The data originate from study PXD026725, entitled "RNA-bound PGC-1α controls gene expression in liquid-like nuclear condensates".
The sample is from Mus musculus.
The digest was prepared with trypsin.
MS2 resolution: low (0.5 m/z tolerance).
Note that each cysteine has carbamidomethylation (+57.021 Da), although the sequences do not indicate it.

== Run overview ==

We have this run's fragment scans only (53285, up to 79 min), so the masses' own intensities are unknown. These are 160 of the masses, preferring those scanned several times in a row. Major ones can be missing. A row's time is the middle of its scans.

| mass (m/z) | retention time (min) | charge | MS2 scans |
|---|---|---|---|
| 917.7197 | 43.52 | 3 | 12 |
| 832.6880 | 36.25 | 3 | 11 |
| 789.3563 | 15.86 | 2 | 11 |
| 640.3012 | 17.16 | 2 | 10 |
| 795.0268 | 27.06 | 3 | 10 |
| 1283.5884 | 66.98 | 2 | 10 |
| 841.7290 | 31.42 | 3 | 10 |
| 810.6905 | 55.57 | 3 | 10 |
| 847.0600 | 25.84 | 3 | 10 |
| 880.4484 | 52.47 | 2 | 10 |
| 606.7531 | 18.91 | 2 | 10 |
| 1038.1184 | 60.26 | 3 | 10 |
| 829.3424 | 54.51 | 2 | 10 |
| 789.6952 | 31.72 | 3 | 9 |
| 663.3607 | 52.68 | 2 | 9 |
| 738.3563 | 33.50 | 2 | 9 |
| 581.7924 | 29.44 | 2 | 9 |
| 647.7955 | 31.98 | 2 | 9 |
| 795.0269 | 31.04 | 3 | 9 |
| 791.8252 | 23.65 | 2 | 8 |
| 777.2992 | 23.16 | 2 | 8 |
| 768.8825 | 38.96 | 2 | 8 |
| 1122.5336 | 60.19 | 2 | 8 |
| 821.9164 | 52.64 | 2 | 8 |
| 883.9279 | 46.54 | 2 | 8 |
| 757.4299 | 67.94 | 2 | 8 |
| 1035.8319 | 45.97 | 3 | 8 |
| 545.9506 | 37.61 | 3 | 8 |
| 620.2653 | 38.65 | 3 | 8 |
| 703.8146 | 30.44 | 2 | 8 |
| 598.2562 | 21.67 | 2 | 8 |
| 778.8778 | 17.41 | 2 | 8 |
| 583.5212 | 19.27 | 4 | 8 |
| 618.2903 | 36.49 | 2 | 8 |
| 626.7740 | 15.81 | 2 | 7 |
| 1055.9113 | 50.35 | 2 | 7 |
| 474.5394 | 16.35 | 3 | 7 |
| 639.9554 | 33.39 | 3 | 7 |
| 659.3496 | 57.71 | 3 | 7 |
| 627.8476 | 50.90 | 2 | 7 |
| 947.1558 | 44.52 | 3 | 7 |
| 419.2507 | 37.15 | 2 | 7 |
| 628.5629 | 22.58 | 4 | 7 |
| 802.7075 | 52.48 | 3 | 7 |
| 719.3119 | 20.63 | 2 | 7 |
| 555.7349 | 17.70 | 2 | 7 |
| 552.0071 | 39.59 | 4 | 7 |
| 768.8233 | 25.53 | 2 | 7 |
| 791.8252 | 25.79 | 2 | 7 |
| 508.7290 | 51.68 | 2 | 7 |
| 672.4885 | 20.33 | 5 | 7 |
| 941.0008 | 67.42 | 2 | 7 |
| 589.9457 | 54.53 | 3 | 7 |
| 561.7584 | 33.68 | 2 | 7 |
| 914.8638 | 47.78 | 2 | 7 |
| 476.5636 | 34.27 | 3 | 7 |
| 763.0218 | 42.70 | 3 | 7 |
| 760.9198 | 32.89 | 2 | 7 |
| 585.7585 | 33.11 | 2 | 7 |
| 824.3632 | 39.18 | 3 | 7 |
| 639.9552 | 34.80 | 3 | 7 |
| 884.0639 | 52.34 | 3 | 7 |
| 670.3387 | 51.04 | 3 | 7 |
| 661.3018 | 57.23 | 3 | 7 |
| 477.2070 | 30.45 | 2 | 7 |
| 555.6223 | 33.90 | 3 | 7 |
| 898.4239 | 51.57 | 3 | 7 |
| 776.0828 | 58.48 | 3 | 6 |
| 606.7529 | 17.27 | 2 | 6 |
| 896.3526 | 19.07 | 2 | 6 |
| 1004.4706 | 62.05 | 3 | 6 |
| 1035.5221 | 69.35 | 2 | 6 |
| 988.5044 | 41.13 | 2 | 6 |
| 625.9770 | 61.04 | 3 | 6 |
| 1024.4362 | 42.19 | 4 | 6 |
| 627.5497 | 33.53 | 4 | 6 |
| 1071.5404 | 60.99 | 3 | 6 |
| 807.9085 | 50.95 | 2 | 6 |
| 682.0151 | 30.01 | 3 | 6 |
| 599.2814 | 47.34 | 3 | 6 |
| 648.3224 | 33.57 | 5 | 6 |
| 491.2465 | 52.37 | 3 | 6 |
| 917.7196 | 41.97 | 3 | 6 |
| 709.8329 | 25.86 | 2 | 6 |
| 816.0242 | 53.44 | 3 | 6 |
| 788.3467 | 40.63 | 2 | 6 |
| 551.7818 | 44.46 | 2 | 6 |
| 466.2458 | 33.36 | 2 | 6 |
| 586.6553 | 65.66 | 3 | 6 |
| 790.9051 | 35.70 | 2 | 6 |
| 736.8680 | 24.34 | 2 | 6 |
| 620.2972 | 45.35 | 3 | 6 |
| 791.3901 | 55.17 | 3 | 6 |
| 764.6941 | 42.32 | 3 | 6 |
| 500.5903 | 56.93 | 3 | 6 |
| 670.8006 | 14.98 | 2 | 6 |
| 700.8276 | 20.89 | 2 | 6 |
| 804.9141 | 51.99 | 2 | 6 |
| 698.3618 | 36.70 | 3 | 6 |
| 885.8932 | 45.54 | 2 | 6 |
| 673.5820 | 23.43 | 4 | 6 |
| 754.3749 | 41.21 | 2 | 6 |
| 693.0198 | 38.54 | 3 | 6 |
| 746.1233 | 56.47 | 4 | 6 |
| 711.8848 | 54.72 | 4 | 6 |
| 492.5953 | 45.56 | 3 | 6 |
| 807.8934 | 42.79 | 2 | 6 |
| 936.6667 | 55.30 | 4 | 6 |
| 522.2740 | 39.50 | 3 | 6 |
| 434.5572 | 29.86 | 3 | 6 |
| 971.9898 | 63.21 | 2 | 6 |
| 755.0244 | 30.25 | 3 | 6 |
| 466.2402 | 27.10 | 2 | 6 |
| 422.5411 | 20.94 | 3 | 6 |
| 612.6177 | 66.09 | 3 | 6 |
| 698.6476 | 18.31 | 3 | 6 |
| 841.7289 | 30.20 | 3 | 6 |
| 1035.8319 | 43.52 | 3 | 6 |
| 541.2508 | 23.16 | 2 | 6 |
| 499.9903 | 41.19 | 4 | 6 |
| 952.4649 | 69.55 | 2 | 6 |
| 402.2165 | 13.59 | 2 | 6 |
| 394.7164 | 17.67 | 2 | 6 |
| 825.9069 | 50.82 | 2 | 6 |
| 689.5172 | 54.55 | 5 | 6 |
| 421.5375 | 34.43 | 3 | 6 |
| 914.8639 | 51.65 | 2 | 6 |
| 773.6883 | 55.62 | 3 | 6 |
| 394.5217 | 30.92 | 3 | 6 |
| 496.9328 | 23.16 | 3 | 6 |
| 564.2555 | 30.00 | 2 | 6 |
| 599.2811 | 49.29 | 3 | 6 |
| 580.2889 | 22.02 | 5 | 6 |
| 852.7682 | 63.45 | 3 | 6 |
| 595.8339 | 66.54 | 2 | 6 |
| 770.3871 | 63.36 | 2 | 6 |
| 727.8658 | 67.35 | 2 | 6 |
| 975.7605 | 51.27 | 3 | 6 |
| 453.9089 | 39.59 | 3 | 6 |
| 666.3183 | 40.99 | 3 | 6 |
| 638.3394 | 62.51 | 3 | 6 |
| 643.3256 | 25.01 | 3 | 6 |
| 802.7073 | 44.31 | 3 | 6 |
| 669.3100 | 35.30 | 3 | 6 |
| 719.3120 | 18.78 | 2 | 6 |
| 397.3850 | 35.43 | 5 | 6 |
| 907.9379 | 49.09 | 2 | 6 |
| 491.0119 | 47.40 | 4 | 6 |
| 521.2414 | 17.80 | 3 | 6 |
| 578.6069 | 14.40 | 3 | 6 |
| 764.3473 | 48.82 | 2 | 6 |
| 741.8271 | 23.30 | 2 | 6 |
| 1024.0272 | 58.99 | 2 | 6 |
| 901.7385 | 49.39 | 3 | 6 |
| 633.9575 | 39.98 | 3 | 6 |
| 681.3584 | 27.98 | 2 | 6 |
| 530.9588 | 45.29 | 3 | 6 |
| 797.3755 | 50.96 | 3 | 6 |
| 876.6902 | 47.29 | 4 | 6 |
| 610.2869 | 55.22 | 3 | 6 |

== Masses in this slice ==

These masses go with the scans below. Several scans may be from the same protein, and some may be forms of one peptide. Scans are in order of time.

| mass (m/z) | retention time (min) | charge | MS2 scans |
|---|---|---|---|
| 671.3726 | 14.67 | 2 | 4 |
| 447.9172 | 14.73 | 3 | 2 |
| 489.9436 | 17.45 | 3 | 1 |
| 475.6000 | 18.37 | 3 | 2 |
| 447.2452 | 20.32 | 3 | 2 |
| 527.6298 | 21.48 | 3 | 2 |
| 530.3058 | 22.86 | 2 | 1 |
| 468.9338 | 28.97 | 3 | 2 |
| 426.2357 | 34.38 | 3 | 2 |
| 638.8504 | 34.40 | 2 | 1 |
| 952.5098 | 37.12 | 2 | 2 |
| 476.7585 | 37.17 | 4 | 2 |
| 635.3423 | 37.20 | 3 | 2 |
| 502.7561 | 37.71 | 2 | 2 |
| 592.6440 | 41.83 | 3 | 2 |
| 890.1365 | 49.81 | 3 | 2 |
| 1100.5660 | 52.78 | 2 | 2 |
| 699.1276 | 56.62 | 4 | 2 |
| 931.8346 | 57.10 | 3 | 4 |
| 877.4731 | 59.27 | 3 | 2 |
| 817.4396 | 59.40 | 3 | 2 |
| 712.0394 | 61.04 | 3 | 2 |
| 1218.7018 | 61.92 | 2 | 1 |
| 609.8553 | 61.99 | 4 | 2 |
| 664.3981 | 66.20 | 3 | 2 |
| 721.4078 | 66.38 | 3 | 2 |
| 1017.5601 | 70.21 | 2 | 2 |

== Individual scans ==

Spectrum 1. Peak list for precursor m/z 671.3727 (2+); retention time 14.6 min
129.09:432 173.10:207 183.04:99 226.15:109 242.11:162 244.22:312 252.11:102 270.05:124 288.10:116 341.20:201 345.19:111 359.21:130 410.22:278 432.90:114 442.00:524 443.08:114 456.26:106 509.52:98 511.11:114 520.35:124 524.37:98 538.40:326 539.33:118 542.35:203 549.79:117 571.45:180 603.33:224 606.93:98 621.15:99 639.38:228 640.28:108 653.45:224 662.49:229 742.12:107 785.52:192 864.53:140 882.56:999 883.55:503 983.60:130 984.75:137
What each peak is: 244.22 y2 | 345.19 y3 | 785.52 y7 | 882.56 y8 | 442.00 y8²⁺ | 983.60 y9 | 571.45 y11²⁺ | 606.93 y12²⁺ | 288.10 b3 | 359.21 b4 | 549.79 b11²⁺ | 129.09 y1-H2O | 226.15 y2-H2O | 456.26 y4-NH3 | 864.53 y8-H2O | 183.04 b2-H2O | 270.05 b3-H2O | 341.20 b4-H2O | 173.10 a2 | 662.49 prec-H2O²⁺ | 883.55 y8 13C
Likeliest peptide: EASATPPSKKTPK (99%)
Source protein: Nascent polypeptide-associated complex subunit alpha, muscle-specific form (Naca, P70670)

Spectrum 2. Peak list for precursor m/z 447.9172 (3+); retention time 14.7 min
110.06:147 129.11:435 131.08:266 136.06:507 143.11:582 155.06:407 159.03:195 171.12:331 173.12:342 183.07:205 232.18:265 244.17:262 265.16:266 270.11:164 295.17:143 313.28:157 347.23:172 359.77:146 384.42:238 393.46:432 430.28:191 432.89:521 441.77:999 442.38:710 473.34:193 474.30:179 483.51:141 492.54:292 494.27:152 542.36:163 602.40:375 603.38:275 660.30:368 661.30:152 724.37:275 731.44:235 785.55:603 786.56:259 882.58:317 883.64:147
Same neutral mass as scan 1, at another charge and at about the same time. Shared peaks include scan 1's y2, y7, y8 and y8²⁺.
What each peak is: 244.17 y2 | 473.34 y4 | 785.55 y7 | 393.46 y7²⁺ | 882.58 y8 | 441.77 y8²⁺ | 295.17 y8³⁺ | 492.54 y9²⁺ | 129.11 y1-H2O | 384.42 y7-H2O²⁺ | 483.51 y9-H2O²⁺ | 183.07 b2-H2O | 173.12 a2 | 270.11 b3-H2O or b6-H2O²⁺ | 786.56 y7 13C | 883.64 y8 13C
Likeliest peptide: EASATPPSKKTPK (99%)
Source protein: Nascent polypeptide-associated complex subunit alpha, muscle-specific form (Naca, P70670)

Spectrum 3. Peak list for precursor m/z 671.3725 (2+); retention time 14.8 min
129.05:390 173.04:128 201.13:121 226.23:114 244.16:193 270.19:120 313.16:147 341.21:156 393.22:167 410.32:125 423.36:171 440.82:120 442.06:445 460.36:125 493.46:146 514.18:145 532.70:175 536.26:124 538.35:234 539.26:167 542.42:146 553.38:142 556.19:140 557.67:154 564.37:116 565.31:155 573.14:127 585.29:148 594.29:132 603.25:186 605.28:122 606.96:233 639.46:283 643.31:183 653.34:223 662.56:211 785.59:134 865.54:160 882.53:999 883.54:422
The same precursor as scan 1 and at about the same time. The peaks in common include scan 1's y2, y7, y8 and y12²⁺.
What each peak is: 244.16 y2 | 785.59 y7 | 393.22 y7²⁺ | 882.53 y8 | 606.96 y12²⁺ | 201.13 b2 | 460.36 b5 | 129.05 y1-H2O | 226.23 y2-H2O | 865.54 y8-NH3 | 270.19 b3-H2O | 341.21 b4-H2O | 173.04 a2 | 442.06 y8²⁺ or b5-H2O | 662.56 prec-H2O²⁺ | 883.54 y8 13C
Likeliest peptide: EASATPPSKKTPK (90%)
Source protein: Nascent polypeptide-associated complex subunit alpha, muscle-specific form (Naca, P70670)

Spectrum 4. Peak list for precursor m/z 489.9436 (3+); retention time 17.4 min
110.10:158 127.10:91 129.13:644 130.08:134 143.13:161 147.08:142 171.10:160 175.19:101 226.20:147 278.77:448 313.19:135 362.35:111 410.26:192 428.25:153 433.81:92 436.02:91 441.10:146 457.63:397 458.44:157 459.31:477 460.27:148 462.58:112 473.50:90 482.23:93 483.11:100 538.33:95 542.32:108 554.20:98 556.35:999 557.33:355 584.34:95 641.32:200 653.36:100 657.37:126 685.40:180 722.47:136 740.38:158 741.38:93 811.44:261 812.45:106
What each peak is: 147.08 y1 | 459.31 y4 | 556.35 y5 | 278.77 y5²⁺ | 657.37 y6 | 171.10 b2 | 653.36 b7 | 740.38 b8 | 811.44 b9 | 129.13 y1-H2O | 538.33 y5-H2O | 143.13 a2 | 362.35 y3 or b8-NH3²⁺ | 460.27 y4 13C | 557.33 y5 13C | 741.38 b8 13C | 812.45 b9 13C
Likeliest peptide: VAGPKEASATPPSKK (99%)
Source protein: Nascent polypeptide-associated complex subunit alpha, muscle-specific form (Naca, P70670)

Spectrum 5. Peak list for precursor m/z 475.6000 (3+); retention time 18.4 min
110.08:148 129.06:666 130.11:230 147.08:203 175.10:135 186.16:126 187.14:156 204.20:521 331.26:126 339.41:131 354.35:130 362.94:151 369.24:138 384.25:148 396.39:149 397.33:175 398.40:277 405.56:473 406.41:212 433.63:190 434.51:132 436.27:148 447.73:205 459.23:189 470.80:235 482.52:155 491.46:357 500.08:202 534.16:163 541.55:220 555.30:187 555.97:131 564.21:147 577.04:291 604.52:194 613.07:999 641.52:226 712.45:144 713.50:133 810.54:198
What each peak is: 147.08 y1 | 712.45 y6 | 810.54 b8 | 129.06 y1-H2O | 384.25 b4-H2O | 331.26 y3 or b3 | 405.56 y7²⁺ or b8²⁺
Likeliest peptide: ENSATLPPKRSPK (90%)
Source protein: Nascent polypeptide-associated complex subunit alpha, muscle-specific form (Naca, P70670)

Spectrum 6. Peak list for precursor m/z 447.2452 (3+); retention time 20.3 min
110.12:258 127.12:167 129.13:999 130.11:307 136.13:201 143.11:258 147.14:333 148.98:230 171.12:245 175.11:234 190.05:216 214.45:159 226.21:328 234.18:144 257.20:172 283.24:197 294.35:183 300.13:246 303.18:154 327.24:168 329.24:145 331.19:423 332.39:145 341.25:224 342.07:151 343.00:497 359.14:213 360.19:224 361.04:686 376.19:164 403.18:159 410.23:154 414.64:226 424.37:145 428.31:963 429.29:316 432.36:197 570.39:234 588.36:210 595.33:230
Relative to scan 4, the neutral mass is about 128.10 Da lighter. Recurring here: that scan's b2 and y1. Shifted by that mass: scan 4's y4 to 331.19 (y3 here), y5 to 428.31 (y4 here).
What each peak is: 147.14 y1 | 234.18 y2 | 331.19 y3 | 428.31 y4 | 171.12 b2 | 327.24 b7²⁺ | 129.13 y1-H2O | 410.23 y4-H2O | 143.11 a2 | 429.29 y4 13C
Likeliest peptide: VAGPKEASATPPSK (90%)
Source protein: Nascent polypeptide-associated complex subunit alpha, muscle-specific form (Naca, P70670)

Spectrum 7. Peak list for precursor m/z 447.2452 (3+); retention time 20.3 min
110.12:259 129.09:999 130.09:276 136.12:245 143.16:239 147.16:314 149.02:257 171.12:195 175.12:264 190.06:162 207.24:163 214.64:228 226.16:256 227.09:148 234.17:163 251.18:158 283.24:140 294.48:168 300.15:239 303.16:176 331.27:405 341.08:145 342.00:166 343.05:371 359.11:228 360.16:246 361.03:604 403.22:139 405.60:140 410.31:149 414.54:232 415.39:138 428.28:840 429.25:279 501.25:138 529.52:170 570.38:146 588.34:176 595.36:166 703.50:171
The same precursor as scan 6 and at about the same time. Shared peaks include that scan's b2, y1, y2, y3 and y4.
What each peak is: 147.16 y1 | 234.17 y2 | 331.27 y3 | 428.28 y4 | 214.64 y4²⁺ | 171.12 b2 | 129.09 y1-H2O | 410.31 y4-H2O | 588.34 b13-H2O²⁺ | 143.16 a2 | 429.25 y4 13C
Likeliest peptide: VAGPKEASATPPSK (99%)
Source protein: Nascent polypeptide-associated complex subunit alpha, muscle-specific form (Naca, P70670)

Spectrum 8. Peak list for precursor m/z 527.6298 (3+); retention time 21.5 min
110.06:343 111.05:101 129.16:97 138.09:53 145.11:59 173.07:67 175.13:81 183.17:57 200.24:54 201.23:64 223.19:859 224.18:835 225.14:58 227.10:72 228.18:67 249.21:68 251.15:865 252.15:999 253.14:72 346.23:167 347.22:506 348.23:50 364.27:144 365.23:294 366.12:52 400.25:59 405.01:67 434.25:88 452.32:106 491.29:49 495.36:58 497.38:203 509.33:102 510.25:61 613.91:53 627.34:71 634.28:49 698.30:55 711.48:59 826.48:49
What each peak is: 175.13 y1 | 497.38 y4 | 249.21 y4²⁺ | 711.48 y6 | 173.07 b2 | 452.32 b5-NH3 | 145.11 a2
Likeliest peptide: TAAPKENSATLPPKR (90%)
Source protein: Nascent polypeptide-associated complex subunit alpha, muscle-specific form (Naca, P70670)

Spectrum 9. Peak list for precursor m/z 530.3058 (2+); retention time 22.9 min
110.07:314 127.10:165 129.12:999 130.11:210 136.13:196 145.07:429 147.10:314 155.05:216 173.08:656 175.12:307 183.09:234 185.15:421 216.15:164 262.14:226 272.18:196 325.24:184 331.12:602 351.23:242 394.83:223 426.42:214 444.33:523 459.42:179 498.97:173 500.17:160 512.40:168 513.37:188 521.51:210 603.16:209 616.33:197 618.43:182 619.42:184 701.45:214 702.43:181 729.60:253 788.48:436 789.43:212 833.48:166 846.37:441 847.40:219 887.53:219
What each peak is: 147.10 y1 | 331.12 y3 | 444.33 y4 | 701.45 y6 | 351.23 y6²⁺ | 788.48 y7 | 394.83 y7²⁺ | 887.53 y8 | 173.08 b2 | 272.18 b3 | 616.33 b6 | 129.12 y1-H2O | 216.15 y2-H2O | 155.05 b2-H2O | 145.07 a2 | 521.51 prec-H2O²⁺ | 789.43 y7 13C
Likeliest peptide: TAVSKEIPSK (99%)
Source protein: Nascent polypeptide-associated complex subunit alpha, muscle-specific form (Naca, P70670)

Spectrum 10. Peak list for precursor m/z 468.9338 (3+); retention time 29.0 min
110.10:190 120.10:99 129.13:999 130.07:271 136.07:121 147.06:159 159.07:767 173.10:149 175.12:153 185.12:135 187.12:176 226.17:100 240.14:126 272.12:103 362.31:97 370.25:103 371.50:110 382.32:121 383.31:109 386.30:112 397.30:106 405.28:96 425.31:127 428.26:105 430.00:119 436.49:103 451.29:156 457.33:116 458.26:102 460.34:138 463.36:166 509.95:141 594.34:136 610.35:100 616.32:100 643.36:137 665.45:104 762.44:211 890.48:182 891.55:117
What each peak is: 147.06 y1 | 362.31 y3 | 594.34 y5 | 665.45 y6 | 762.44 y7 | 890.48 y9 | 509.95 y10²⁺ | 187.12 b2 | 643.36 b7 | 129.13 y1-H2O | 397.30 b9-H2O²⁺ | 159.07 a2 | 891.55 y9 13C
Likeliest peptide: SVSLKGAPAMTSKK (99%)
Source protein: Nascent polypeptide-associated complex subunit alpha, muscle-specific form (Naca, P70670)

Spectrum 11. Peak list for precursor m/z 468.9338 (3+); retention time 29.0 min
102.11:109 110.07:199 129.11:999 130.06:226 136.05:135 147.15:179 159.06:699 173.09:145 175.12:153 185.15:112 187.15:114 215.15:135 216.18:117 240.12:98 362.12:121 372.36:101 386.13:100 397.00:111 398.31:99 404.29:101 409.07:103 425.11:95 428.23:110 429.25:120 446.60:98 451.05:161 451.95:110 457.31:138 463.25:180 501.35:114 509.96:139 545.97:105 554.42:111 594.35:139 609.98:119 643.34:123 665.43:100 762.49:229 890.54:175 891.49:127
Same precursor as scan 10 and at about the same time. Shared peaks include that scan's b2, b7, y1, y5, y6, y7, y9 and y10²⁺.
What each peak is: 147.15 y1 | 594.35 y5 | 665.43 y6 | 762.49 y7 | 890.54 y9 | 509.96 y10²⁺ | 609.98 y12²⁺ | 187.15 b2 | 643.34 b7 | 129.11 y1-H2O | 554.42 b6-H2O | 159.06 a2 | 891.49 y9 13C
Likeliest peptide: SVSLKGAPAMTSKK (99%)
Source protein: Nascent polypeptide-associated complex subunit alpha, muscle-specific form (Naca, P70670)

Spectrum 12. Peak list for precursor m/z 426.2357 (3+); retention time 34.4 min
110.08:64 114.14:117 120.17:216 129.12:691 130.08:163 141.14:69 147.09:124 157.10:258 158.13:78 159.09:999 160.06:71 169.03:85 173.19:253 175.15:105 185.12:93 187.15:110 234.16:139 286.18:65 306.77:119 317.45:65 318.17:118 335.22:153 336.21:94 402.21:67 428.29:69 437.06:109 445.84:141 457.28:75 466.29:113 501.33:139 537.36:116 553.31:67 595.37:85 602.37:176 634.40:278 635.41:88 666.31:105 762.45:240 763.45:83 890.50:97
Relative to scan 10, this peptide measures about 128.09 Da lighter. Shared peaks include scan 10's b2 and y1. Shifted by that mass: scan 10's y3 to 234.16 (y2 here), y5 to 466.29 (y4 here), y6 to 537.36 (y5 here), y7 to 634.40 (y6 here), y9 to 762.45 (y8 here).
What each peak is: 147.09 y1 | 234.16 y2 | 335.22 y3 | 466.29 y4 | 537.36 y5 | 634.40 y6 | 762.45 y8 | 890.50 y9 | 445.84 y9²⁺ | 595.37 y12²⁺ | 187.15 b2 | 129.12 y1-H2O | 159.09 a2 | 635.41 y6 13C | 763.45 y8 13C
Likeliest peptide: SVSLKGAPAMTSK (99%)
Source protein: Nascent polypeptide-associated complex subunit alpha, muscle-specific form (Naca, P70670)

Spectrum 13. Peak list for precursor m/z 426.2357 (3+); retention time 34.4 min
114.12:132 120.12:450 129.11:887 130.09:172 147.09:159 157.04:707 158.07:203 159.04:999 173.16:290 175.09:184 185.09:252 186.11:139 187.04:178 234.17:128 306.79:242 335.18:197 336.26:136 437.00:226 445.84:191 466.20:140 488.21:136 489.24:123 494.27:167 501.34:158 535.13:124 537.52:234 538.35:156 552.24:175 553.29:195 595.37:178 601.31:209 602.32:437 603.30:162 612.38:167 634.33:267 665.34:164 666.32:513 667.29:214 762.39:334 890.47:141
Same precursor as scan 12 and at about the same time. Recurring here: that scan's y2, y3, y4, y6, y8, y9, y9²⁺ and y12²⁺.
What each peak is: 147.09 y1 | 234.17 y2 | 335.18 y3 | 466.20 y4 | 634.33 y6 | 762.39 y8 | 890.47 y9 | 445.84 y9²⁺ | 595.37 y12²⁺ | 187.04 b2 | 129.11 y1-H2O | 159.04 a2
Likeliest peptide: SVSLKGAPAMTSK (99%)
Source protein: Nascent polypeptide-associated complex subunit alpha, muscle-specific form (Naca, P70670)

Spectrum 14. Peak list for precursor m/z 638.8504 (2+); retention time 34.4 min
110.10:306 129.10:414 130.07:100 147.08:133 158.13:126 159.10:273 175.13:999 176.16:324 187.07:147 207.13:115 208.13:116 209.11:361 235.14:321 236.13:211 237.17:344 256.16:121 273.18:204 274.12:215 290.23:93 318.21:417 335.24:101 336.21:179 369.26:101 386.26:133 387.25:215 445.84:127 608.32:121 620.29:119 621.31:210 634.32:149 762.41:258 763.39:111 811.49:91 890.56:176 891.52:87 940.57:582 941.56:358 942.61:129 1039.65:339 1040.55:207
Same neutral mass as scan 12, in a different charge state and at about the same time. The peaks in common include scan 12's b2, y1, y3, y6, y8, y9 and y9²⁺.
What each peak is: 147.08 y1 | 335.24 y3 | 634.32 y6 | 762.41 y8 | 890.56 y9 | 445.84 y9²⁺ | 187.07 b2 | 274.12 b3 | 387.25 b4 | 811.49 b9 | 129.10 y1-H2O | 256.16 b3-H2O | 369.26 b4-H2O | 159.10 a2 | 763.39 y8 13C | 891.52 y9 13C
Likeliest peptide: SVSLKGAPAMTSK (99%)
Source protein: Nascent polypeptide-associated complex subunit alpha, muscle-specific form (Naca, P70670)

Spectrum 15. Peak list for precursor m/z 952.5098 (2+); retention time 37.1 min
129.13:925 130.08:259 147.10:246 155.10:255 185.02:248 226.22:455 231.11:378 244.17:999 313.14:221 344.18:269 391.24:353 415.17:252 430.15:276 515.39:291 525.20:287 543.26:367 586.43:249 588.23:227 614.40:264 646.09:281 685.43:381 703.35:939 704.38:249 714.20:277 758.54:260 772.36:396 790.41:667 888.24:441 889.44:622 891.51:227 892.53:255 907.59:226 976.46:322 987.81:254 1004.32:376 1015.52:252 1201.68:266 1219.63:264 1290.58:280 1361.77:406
What each peak is: 147.10 y1 | 244.17 y2 | 391.24 y3 | 703.35 y6 | 790.41 y7 | 889.44 y8 | 1004.32 y9 | 1219.63 y11 | 1290.58 y12 | 646.09 y12²⁺ | 1361.77 y13 | 430.15 b4 | 543.26 b5 | 614.40 b6 | 685.43 b7 | 772.36 b8 | 1015.52 b10 | 1201.68 b12 | 129.13 y1-H2O | 226.22 y2-H2O | 588.23 y5-H2O | 525.20 b5-H2O | 515.39 a5 | 586.43 a6 | 704.38 y6 13C
Likeliest peptide: KATEIAASKDVSPSQFPK (99%)
Source protein: Nascent polypeptide-associated complex subunit alpha, muscle-specific form (Naca, P70670)

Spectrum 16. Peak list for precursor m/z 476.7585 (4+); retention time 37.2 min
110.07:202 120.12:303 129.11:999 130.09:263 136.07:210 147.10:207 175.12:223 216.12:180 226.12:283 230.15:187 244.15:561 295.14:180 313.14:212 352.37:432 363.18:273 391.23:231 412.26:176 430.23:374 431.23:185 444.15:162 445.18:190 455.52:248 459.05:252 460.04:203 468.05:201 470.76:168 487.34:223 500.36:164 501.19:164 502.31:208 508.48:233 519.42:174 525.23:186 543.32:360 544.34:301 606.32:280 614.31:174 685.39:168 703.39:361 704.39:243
Same neutral mass as scan 15, in a different charge state and at about the same time. The peaks in common include scan 15's b4, b5, b6, b7, y1, y2, y3 and y6.
What each peak is: 147.10 y1 | 244.15 y2 | 391.23 y3 | 519.42 y4 | 606.32 y5 | 703.39 y6 | 352.37 y6²⁺ | 430.23 b4 | 543.32 b5 | 614.31 b6 | 685.39 b7 | 508.48 b10²⁺ | 129.11 y1-H2O | 226.12 y2-H2O | 502.31 y4-NH3 | 412.26 b4-H2O | 120.12 imm. F
Likeliest peptide: KATEIAASKDVSPSQFPK (99%)
Source protein: Nascent polypeptide-associated complex subunit alpha, muscle-specific form (Naca, P70670)

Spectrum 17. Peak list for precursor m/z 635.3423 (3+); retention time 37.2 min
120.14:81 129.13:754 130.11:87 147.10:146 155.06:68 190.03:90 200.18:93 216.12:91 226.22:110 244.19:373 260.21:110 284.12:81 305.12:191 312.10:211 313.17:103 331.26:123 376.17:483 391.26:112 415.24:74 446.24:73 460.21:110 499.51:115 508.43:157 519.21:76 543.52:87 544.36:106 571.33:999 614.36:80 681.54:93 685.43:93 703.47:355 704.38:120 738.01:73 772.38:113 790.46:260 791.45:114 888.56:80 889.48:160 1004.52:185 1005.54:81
Same neutral mass as scan 15, in a different charge state and at about the same time. Shared peaks include scan 15's b7, y1, y2, y3, y6, y7, y8 and y9.
What each peak is: 147.10 y1 | 244.19 y2 | 391.26 y3 | 519.21 y4 | 260.21 y4²⁺ | 703.47 y6 | 790.46 y7 | 889.48 y8 | 1004.52 y9 | 681.54 y13²⁺ | 738.01 y14²⁺ | 888.56 y17²⁺ | 200.18 b2 | 216.12 b4²⁺ | 614.36 b6 | 685.43 b7 | 508.43 b10²⁺ | 129.13 y1-H2O | 226.22 y2-H2O | 284.12 b3-NH3 | 499.51 b10-H2O²⁺ or b15-H2O³⁺ | 772.38 b8 or y7-H2O | 120.14 imm. F | 704.38 y6 13C | 791.45 y7 13C | 1005.54 y9 13C
Likeliest peptide: KATEIAASKDVSPSQFPK (99%)
Source protein: Nascent polypeptide-associated complex subunit alpha, muscle-specific form (Naca, P70670)

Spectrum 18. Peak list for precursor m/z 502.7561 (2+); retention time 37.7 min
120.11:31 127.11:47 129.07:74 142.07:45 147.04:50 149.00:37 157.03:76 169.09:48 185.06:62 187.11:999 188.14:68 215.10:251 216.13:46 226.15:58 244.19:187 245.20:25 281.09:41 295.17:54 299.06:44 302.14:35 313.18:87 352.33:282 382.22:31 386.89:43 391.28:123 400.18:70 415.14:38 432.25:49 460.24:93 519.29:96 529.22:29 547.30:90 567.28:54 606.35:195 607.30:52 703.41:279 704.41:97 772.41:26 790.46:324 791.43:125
Against scan 16, the neutral mass is about 899.51 Da lighter. Recurring here: that scan's y1, y2, y3, y4, y5, y6 and y6²⁺.
What each peak is: 147.04 y1 | 244.19 y2 | 391.28 y3 | 519.29 y4 | 606.35 y5 | 703.41 y6 | 352.33 y6²⁺ | 790.46 y7 | 215.10 b2 | 302.14 b3 | 129.07 y1-H2O | 226.15 y2-H2O | 772.41 y7-H2O | 187.11 a2 | 120.11 imm. F | 607.30 y5 13C | 704.41 y6 13C | 791.43 y7 13C
Likeliest peptide: DVSPSQFPK (99%)
Source protein: Nascent polypeptide-associated complex subunit alpha, muscle-specific form (Naca, P70670)

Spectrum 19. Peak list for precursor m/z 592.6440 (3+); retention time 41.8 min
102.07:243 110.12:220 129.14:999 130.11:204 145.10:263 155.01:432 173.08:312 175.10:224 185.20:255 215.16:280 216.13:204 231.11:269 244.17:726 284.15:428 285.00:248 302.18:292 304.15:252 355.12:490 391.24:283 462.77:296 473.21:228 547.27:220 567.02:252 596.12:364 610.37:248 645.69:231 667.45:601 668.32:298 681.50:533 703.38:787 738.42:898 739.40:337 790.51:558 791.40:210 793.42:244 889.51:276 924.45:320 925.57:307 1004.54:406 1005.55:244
Compared with scan 16, the neutral mass is about 128.09 Da lighter. Recurring here: scan 16's y2, y3 and y6. Moved by the same mass: scan 16's b4 to 302.18 (b3 here).
What each peak is: 244.17 y2 | 391.24 y3 | 304.15 y5²⁺ | 703.38 y6 | 790.51 y7 | 889.51 y8 | 1004.54 y9 | 567.02 y10²⁺ | 610.37 y11²⁺ | 645.69 y12²⁺ | 681.50 y13²⁺ | 173.08 b2 | 302.18 b3 | 129.14 y1-H2O | 793.42 y15-H2O²⁺ | 284.15 b3-H2O | 145.10 a2 | 791.40 y7 13C | 1005.55 y9 13C
Likeliest peptide: ATEIAASKDVSPSQFPK (99%)
Source protein: Nascent polypeptide-associated complex subunit alpha, muscle-specific form (Naca, P70670)

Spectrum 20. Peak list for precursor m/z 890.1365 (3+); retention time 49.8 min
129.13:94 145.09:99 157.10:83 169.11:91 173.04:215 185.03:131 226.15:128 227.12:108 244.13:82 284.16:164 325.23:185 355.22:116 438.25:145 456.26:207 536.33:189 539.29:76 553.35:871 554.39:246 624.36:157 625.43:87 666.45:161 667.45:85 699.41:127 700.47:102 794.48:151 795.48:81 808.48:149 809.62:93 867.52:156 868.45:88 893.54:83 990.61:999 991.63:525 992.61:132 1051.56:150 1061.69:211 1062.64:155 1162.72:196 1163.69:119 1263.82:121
What each peak is: 456.26 y4 | 553.35 y5 | 666.45 y6 | 794.48 y7 | 893.54 y8 | 990.61 y9 | 1061.69 y10 | 1162.72 y11 | 1263.82 y12 | 173.04 b2 | 244.13 b3 | 699.41 b7 | 867.52 b9 | 1051.56 b11 | 157.10 y1-H2O | 438.25 y4-H2O | 536.33 y5-NH3 | 226.15 b3-H2O | 145.09 a2 | 554.39 y5 13C | 667.45 y6 13C | 795.48 y7 13C | 868.45 b9 13C | 991.63 y9 13C | 1062.64 y10 13C | 1163.69 y11 13C
Likeliest peptide: TAAPKETPAPSPEGATTAPVQIPPSPR (99%)
Source protein: Nascent polypeptide-associated complex subunit alpha, muscle-specific form (Naca, P70670)

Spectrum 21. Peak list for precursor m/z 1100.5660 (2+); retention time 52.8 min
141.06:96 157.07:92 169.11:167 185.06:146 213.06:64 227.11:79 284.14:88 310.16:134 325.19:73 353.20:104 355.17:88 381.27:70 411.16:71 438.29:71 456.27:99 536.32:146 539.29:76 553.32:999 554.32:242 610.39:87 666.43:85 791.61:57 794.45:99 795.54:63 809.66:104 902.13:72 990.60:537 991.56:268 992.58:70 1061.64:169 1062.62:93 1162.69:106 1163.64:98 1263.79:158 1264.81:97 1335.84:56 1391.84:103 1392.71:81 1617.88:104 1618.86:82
Against scan 20, this peptide measures about 468.27 Da lighter. Shared peaks include scan 20's y4, y5, y6, y7, y9, y10, y11 and y12.
What each peak is: 456.27 y4 | 553.32 y5 | 666.43 y6 | 794.45 y7 | 990.60 y9 | 1061.64 y10 | 1162.69 y11 | 1263.79 y12 | 1391.84 y14 | 1617.88 y16 | 809.66 y16²⁺ | 157.07 y1-H2O | 438.29 y4-H2O | 536.32 y5-NH3 | 213.06 b2-H2O | 310.16 b3-H2O | 381.27 b4-H2O | 554.32 y5 13C | 795.54 y7 13C | 991.56 y9 13C | 1062.62 y10 13C | 1163.64 y11 13C | 1264.81 y12 13C | 1392.71 y14 13C | 1618.86 y16 13C
Likeliest peptide: ETPAPSPEGATTAPVQIPPSPR (90%)
Source protein: Nascent polypeptide-associated complex subunit alpha, muscle-specific form (Naca, P70670)

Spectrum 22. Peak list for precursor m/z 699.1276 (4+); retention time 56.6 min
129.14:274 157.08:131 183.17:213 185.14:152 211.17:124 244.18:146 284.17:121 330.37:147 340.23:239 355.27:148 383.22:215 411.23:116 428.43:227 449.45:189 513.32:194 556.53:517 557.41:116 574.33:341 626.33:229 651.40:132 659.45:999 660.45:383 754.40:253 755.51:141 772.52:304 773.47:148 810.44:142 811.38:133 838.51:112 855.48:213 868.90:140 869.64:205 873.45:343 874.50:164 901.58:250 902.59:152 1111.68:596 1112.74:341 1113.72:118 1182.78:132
What each peak is: 449.45 y4 | 659.45 y6 | 330.37 y6²⁺ | 772.52 y7 | 901.58 y8 | 1111.68 y10 | 556.53 y10²⁺ | 1182.78 y11 | 868.90 y17²⁺ | 129.14 b2 | 574.33 b6 | 873.45 b9 | 754.40 b8-H2O | 855.48 b9-H2O | 660.45 y6 13C | 773.47 y7 13C | 874.50 b9 13C | 902.59 y8 13C | 1112.74 y10 13C
Likeliest peptide: AGSKETPTTPSPEGVTAAPLEIPISSKK (90%)
Source protein: Nascent polypeptide-associated complex subunit alpha, muscle-specific form (Naca, P70670)

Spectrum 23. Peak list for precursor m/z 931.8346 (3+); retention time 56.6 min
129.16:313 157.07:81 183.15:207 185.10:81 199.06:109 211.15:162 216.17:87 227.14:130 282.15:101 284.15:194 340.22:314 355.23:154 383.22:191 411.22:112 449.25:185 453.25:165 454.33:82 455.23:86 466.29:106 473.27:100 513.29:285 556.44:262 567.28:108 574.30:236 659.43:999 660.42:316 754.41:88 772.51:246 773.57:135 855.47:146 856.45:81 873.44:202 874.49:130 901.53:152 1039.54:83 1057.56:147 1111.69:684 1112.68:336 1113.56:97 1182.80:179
The same neutral mass as scan 22, at another charge and at about the same time. Recurring here: scan 22's b9, y4, y6, y7, y8, y10, y10²⁺ and y11.
What each peak is: 449.25 y4 | 659.43 y6 | 772.51 y7 | 901.53 y8 | 1111.69 y10 | 556.44 y10²⁺ | 1182.80 y11 | 216.17 b3 | 473.27 b5 | 574.30 b6 | 873.44 b9 | 1057.56 b11 | 455.23 b5-H2O | 855.47 b9-H2O | 1039.54 b11-H2O | 129.16 b2 or y1-H2O | 754.41 b8-H2O or y7-H2O | 660.42 y6 13C | 773.57 y7 13C | 874.49 b9 13C | 1112.68 y10 13C
Likeliest peptide: AGSKETPTTPSPEGVTAAPLEIPISSKK (90%)
Source protein: Nascent polypeptide-associated complex subunit alpha, muscle-specific form (Naca, P70670)

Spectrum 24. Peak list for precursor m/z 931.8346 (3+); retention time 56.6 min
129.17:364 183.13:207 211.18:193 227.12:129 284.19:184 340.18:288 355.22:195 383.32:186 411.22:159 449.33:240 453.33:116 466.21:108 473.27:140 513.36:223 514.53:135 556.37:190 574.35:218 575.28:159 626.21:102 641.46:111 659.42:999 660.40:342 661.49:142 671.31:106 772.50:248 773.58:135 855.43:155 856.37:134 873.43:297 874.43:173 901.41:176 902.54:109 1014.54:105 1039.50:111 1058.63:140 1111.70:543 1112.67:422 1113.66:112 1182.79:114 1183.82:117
The same precursor as scan 23 and at about the same time. Shared peaks include that scan's b5, b6, b9, y4, y6, y7, y10 and y11.
What each peak is: 449.33 y4 | 659.42 y6 | 772.50 y7 | 1014.54 y9 | 1111.70 y10 | 1182.79 y11 | 473.27 b5 | 574.35 b6 | 873.43 b9 | 641.46 y6-H2O | 855.43 b9-H2O | 1039.50 b11-H2O | 129.17 b2 or y1-H2O | 556.37 y10²⁺ or b6-H2O | 671.31 b7 or b14²⁺ | 660.40 y6 13C | 773.58 y7 13C | 874.43 b9 13C | 1112.67 y10 13C
Likeliest peptide: AGSKETPTTPSPEGVTAAPLEIPISSKK (90%)
Source protein: Nascent polypeptide-associated complex subunit alpha, muscle-specific form (Naca, P70670)

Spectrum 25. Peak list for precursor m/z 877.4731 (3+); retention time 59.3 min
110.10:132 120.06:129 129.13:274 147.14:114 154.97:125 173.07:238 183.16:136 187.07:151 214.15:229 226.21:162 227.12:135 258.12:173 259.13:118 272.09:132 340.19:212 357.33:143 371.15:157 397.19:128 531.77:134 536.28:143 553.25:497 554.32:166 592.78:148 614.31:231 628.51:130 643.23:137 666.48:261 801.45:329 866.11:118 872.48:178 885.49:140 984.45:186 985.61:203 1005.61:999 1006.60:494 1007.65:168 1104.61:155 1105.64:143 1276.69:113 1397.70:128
What each peak is: 553.25 y5 | 666.48 y6 | 1005.61 y9 | 1104.61 y10 | 1276.69 y12 | 173.07 b2 | 885.49 b9 | 628.51 b13²⁺ | 536.28 y5-NH3 | 272.09 y2 or b3 | 554.32 y5 13C | 1006.60 y9 13C
Likeliest peptide: TAVPKETSAPSEGVTAVPLEIPPSPR (90%)
Source protein: Nascent polypeptide-associated complex subunit alpha, muscle-specific form (Naca, P70670)

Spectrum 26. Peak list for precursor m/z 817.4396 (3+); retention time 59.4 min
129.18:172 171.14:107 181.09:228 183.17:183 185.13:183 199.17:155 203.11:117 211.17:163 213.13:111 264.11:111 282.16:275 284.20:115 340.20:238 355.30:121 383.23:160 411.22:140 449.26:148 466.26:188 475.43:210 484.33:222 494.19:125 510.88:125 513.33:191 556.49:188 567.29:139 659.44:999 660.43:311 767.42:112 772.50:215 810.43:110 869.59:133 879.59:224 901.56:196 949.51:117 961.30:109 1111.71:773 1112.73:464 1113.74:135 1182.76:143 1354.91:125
Compared with scan 22, this peptide measures about 343.18 Da lighter. Recurring here: that scan's y4, y6, y7, y8, y10, y10²⁺ and y11.
What each peak is: 449.26 y4 | 282.16 y5²⁺ | 659.44 y6 | 772.50 y7 | 901.56 y8 | 1111.71 y10 | 556.49 y10²⁺ | 1182.76 y11 | 1354.91 y13 | 961.30 y19²⁺ | 213.13 b2-H2O | 411.22 b4-H2O | 203.11 a2 | 660.43 y6 13C | 1112.73 y10 13C
Likeliest peptide: ETPTTPSPEGVTAAPLEIPISSKK (90%)
Source protein: Nascent polypeptide-associated complex subunit alpha, muscle-specific form (Naca, P70670)

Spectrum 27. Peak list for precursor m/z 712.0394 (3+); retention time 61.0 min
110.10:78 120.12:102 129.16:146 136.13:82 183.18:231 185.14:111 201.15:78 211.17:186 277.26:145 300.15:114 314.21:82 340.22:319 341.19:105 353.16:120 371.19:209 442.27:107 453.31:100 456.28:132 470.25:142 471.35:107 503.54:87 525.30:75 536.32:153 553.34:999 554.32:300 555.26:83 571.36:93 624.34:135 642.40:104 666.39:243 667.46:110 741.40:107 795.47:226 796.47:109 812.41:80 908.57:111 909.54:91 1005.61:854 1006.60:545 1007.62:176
Against scan 25, the neutral mass is about 496.30 Da lighter. Shared peaks include scan 25's y5, y6 and y9.
What each peak is: 456.28 y4 | 553.34 y5 | 277.26 y5²⁺ | 666.39 y6 | 795.47 y7 | 908.57 y8 | 1005.61 y9 | 503.54 y9²⁺ | 536.32 y5-NH3 | 300.15 b3-H2O | 371.19 b4-H2O | 741.40 b8-H2O | 554.32 y5 13C | 667.46 y6 13C | 796.47 y7 13C | 1006.60 y9 13C
Likeliest peptide: ETSAPSEGVTAVPLEIPPSPR (90%)
Source protein: Nascent polypeptide-associated complex subunit alpha, muscle-specific form (Naca, P70670)

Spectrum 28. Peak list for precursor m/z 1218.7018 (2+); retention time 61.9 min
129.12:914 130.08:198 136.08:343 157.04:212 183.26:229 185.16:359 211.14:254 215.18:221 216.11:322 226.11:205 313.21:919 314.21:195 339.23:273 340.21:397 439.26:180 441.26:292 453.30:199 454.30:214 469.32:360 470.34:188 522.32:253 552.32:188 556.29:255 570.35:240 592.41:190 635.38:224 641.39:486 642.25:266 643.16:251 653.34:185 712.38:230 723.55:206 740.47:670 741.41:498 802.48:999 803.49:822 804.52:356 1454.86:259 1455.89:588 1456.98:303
What each peak is: 592.41 y5 | 802.48 y7 | 1454.86 y13 | 340.21 b3 | 129.12 y1-H2O | 216.11 y2-H2O | 226.11 b2-NH3 | 215.18 a2
Likeliest peptide: EIPSKGVTAVPLEISLPLKETSK (60%)
Source protein: Nascent polypeptide-associated complex subunit alpha, muscle-specific form (Naca, P70670), if the peptide is right

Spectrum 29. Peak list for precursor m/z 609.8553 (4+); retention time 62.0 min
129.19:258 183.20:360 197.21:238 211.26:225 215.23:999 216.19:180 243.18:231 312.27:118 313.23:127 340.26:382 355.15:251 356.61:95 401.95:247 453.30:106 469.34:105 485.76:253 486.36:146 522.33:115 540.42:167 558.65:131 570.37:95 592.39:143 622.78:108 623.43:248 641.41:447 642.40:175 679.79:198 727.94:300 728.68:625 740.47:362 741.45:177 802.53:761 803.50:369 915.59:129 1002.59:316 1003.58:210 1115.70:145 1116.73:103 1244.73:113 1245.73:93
What each peak is: 592.39 y5 | 802.53 y7 | 401.95 y7²⁺ | 915.59 y8 | 1002.59 y9 | 1115.70 y10 | 558.65 y10²⁺ | 1244.73 y11 | 622.78 y11²⁺ | 679.79 y12²⁺ | 727.94 y13²⁺ | 485.76 y13³⁺ | 243.18 b2 | 340.26 b3 | 356.61 b7²⁺ | 540.42 b11²⁺ | 129.19 y1-H2O | 215.23 a2 | 312.27 a3 | 803.50 y7 13C | 1003.58 y9 13C | 1116.73 y10 13C | 1245.73 y11 13C
Likeliest peptide: EIPSKGVTAVPLEISLPLKETSK (99%)
Source protein: Nascent polypeptide-associated complex subunit alpha, muscle-specific form (Naca, P70670)

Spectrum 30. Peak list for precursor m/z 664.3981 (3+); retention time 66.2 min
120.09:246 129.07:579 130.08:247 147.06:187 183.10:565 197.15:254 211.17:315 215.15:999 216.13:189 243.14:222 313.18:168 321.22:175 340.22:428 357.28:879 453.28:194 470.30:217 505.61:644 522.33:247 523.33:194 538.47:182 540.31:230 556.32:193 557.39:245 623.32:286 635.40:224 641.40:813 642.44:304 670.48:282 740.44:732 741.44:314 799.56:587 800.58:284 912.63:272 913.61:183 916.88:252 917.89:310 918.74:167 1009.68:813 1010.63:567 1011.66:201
Against scan 29, this peptide measures about 445.22 Da lighter. Recurring here: that scan's b2, b3 and b11²⁺. Shifted by that mass: that scan's y5 to 147.06 (y1 here), y7 to 357.28 (y3 here), y8 to 470.30 (y4 here), y9 to 557.39 (y5 here), y10 to 670.48 (y6 here).
What each peak is: 147.06 y1 | 357.28 y3 | 470.30 y4 | 557.39 y5 | 670.48 y6 | 799.56 y7 | 912.63 y8 | 1009.68 y9 | 505.61 y9²⁺ | 522.33 y15³⁺ | 243.14 b2 | 340.22 b3 | 540.31 b11²⁺ | 129.07 y1-H2O | 453.28 y4-NH3 | 215.15 a2 | 800.58 y7 13C | 913.61 y8 13C | 1010.63 y9 13C
Likeliest peptide: EIPSKGVTAVPLEISLPLK (99%)
Source protein: Nascent polypeptide-associated complex subunit alpha, muscle-specific form (Naca, P70670)

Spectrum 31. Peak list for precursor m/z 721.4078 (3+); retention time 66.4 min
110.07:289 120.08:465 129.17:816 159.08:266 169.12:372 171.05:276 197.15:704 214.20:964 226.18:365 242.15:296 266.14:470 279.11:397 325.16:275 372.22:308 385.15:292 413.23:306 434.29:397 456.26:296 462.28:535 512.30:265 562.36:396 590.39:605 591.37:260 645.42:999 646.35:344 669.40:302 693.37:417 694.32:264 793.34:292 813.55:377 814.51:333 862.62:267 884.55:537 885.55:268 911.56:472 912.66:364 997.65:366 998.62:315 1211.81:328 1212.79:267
What each peak is: 372.22 y3 | 669.40 y6 | 813.55 y8 | 884.55 y9 | 997.65 y10 | 1211.81 y12 | 242.15 b2 | 129.17 y1-H2O | 214.20 a2 | 885.55 y9 13C | 1212.79 y12 13C
Likeliest peptide: QIPTPEDAVTILAGSPLSPKK (90%)
Source protein: Nascent polypeptide-associated complex subunit alpha, muscle-specific form (Naca, P70670)

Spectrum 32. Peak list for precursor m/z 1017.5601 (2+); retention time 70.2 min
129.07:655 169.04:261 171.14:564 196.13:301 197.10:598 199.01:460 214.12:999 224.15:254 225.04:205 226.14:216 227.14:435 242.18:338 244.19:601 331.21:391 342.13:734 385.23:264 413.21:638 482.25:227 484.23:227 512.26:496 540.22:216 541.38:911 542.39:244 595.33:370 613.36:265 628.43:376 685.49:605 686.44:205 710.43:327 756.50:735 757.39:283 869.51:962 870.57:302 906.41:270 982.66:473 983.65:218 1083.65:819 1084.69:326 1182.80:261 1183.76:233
Relative to scan 31, the neutral mass is about 128.10 Da lighter. Shared peaks include that scan's b2. Shifted by that mass: scan 31's y3 to 244.19 (y2 here), y6 to 541.38 (y5 here), y8 to 685.49 (y7 here), y9 to 756.50 (y8 here), y10 to 869.51 (y9 here).
What each peak is: 244.19 y2 | 331.21 y3 | 541.38 y5 | 628.43 y6 | 685.49 y7 | 756.50 y8 | 869.51 y9 | 982.66 y10 | 1083.65 y11 | 1182.80 y12 | 242.18 b2 | 129.07 y1-H2O | 226.14 y2-H2O | 224.15 b2-H2O | 214.12 a2 | 686.44 y7 13C | 757.39 y8 13C | 870.57 y9 13C | 983.65 y10 13C | 1084.69 y11 13C | 1183.76 y12 13C
Likeliest peptide: QIPTPEDAVTILAGSPLSPK (99%)
Source protein: Nascent polypeptide-associated complex subunit alpha, muscle-specific form (Naca, P70670)

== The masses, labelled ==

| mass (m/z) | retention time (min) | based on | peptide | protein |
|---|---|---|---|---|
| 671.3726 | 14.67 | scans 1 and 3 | EASATPPSKKTPK | Naca |
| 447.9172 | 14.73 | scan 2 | EASATPPSKKTPK | Naca |
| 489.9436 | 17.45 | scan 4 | VAGPKEASATPPSKK | Naca |
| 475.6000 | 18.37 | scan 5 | ENSATLPPKRSPK | Naca |
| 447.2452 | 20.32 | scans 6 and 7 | VAGPKEASATPPSK | Naca |
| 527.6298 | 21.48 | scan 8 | TAAPKENSATLPPKR | Naca |
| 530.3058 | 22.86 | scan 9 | TAVSKEIPSK | Naca |
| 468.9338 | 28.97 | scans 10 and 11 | SVSLKGAPAMTSKK | Naca |
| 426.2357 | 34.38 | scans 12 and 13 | SVSLKGAPAMTSK | Naca |
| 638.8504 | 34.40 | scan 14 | SVSLKGAPAMTSK | Naca |
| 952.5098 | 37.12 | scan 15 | KATEIAASKDVSPSQFPK | Naca |
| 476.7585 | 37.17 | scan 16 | KATEIAASKDVSPSQFPK | Naca |
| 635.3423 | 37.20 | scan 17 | KATEIAASKDVSPSQFPK | Naca |
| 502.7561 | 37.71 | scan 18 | DVSPSQFPK | Naca |
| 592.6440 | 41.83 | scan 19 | ATEIAASKDVSPSQFPK | Naca |
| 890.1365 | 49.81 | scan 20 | TAAPKETPAPSPEGATTAPVQIPPSPR | Naca |
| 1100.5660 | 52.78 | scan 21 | ETPAPSPEGATTAPVQIPPSPR | Naca |
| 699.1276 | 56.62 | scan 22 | AGSKETPTTPSPEGVTAAPLEIPISSKK | Naca |
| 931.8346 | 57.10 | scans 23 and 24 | AGSKETPTTPSPEGVTAAPLEIPISSKK | Naca |
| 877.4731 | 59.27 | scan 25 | TAVPKETSAPSEGVTAVPLEIPPSPR | Naca |
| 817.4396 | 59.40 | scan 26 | ETPTTPSPEGVTAAPLEIPISSKK | Naca |
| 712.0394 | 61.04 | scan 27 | ETSAPSEGVTAVPLEIPPSPR | Naca |
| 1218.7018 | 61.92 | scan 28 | EIPSKGVTAVPLEISLPLKETSK (uncertain) | Naca, if the peptide is right |
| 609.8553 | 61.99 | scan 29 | EIPSKGVTAVPLEISLPLKETSK | Naca |
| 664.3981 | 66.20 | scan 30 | EIPSKGVTAVPLEISLPLK | Naca |
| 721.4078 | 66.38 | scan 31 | QIPTPEDAVTILAGSPLSPKK | Naca |
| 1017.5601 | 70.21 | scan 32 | QIPTPEDAVTILAGSPLSPK | Naca |

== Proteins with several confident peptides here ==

- Scans 1, 2, 3, 4, 5, 6, 7, 8, 9, 10, 11, 12, 13, 14, 15, 16, 17, 18, 19, 20, 21, 22, 23, 24, 25, 26, 27, 29, 30, 31 and 32: 21 peptides of Nascent polypeptide-associated complex subunit alpha, muscle-specific form (Naca, P70670). These scans cover residues 905-935, 1036-1063, 1160-1180, 1215-1232, 1310-1353, 1358-1384 and 1390-1417 of its 2187 residues. Scan 28 may belong here too.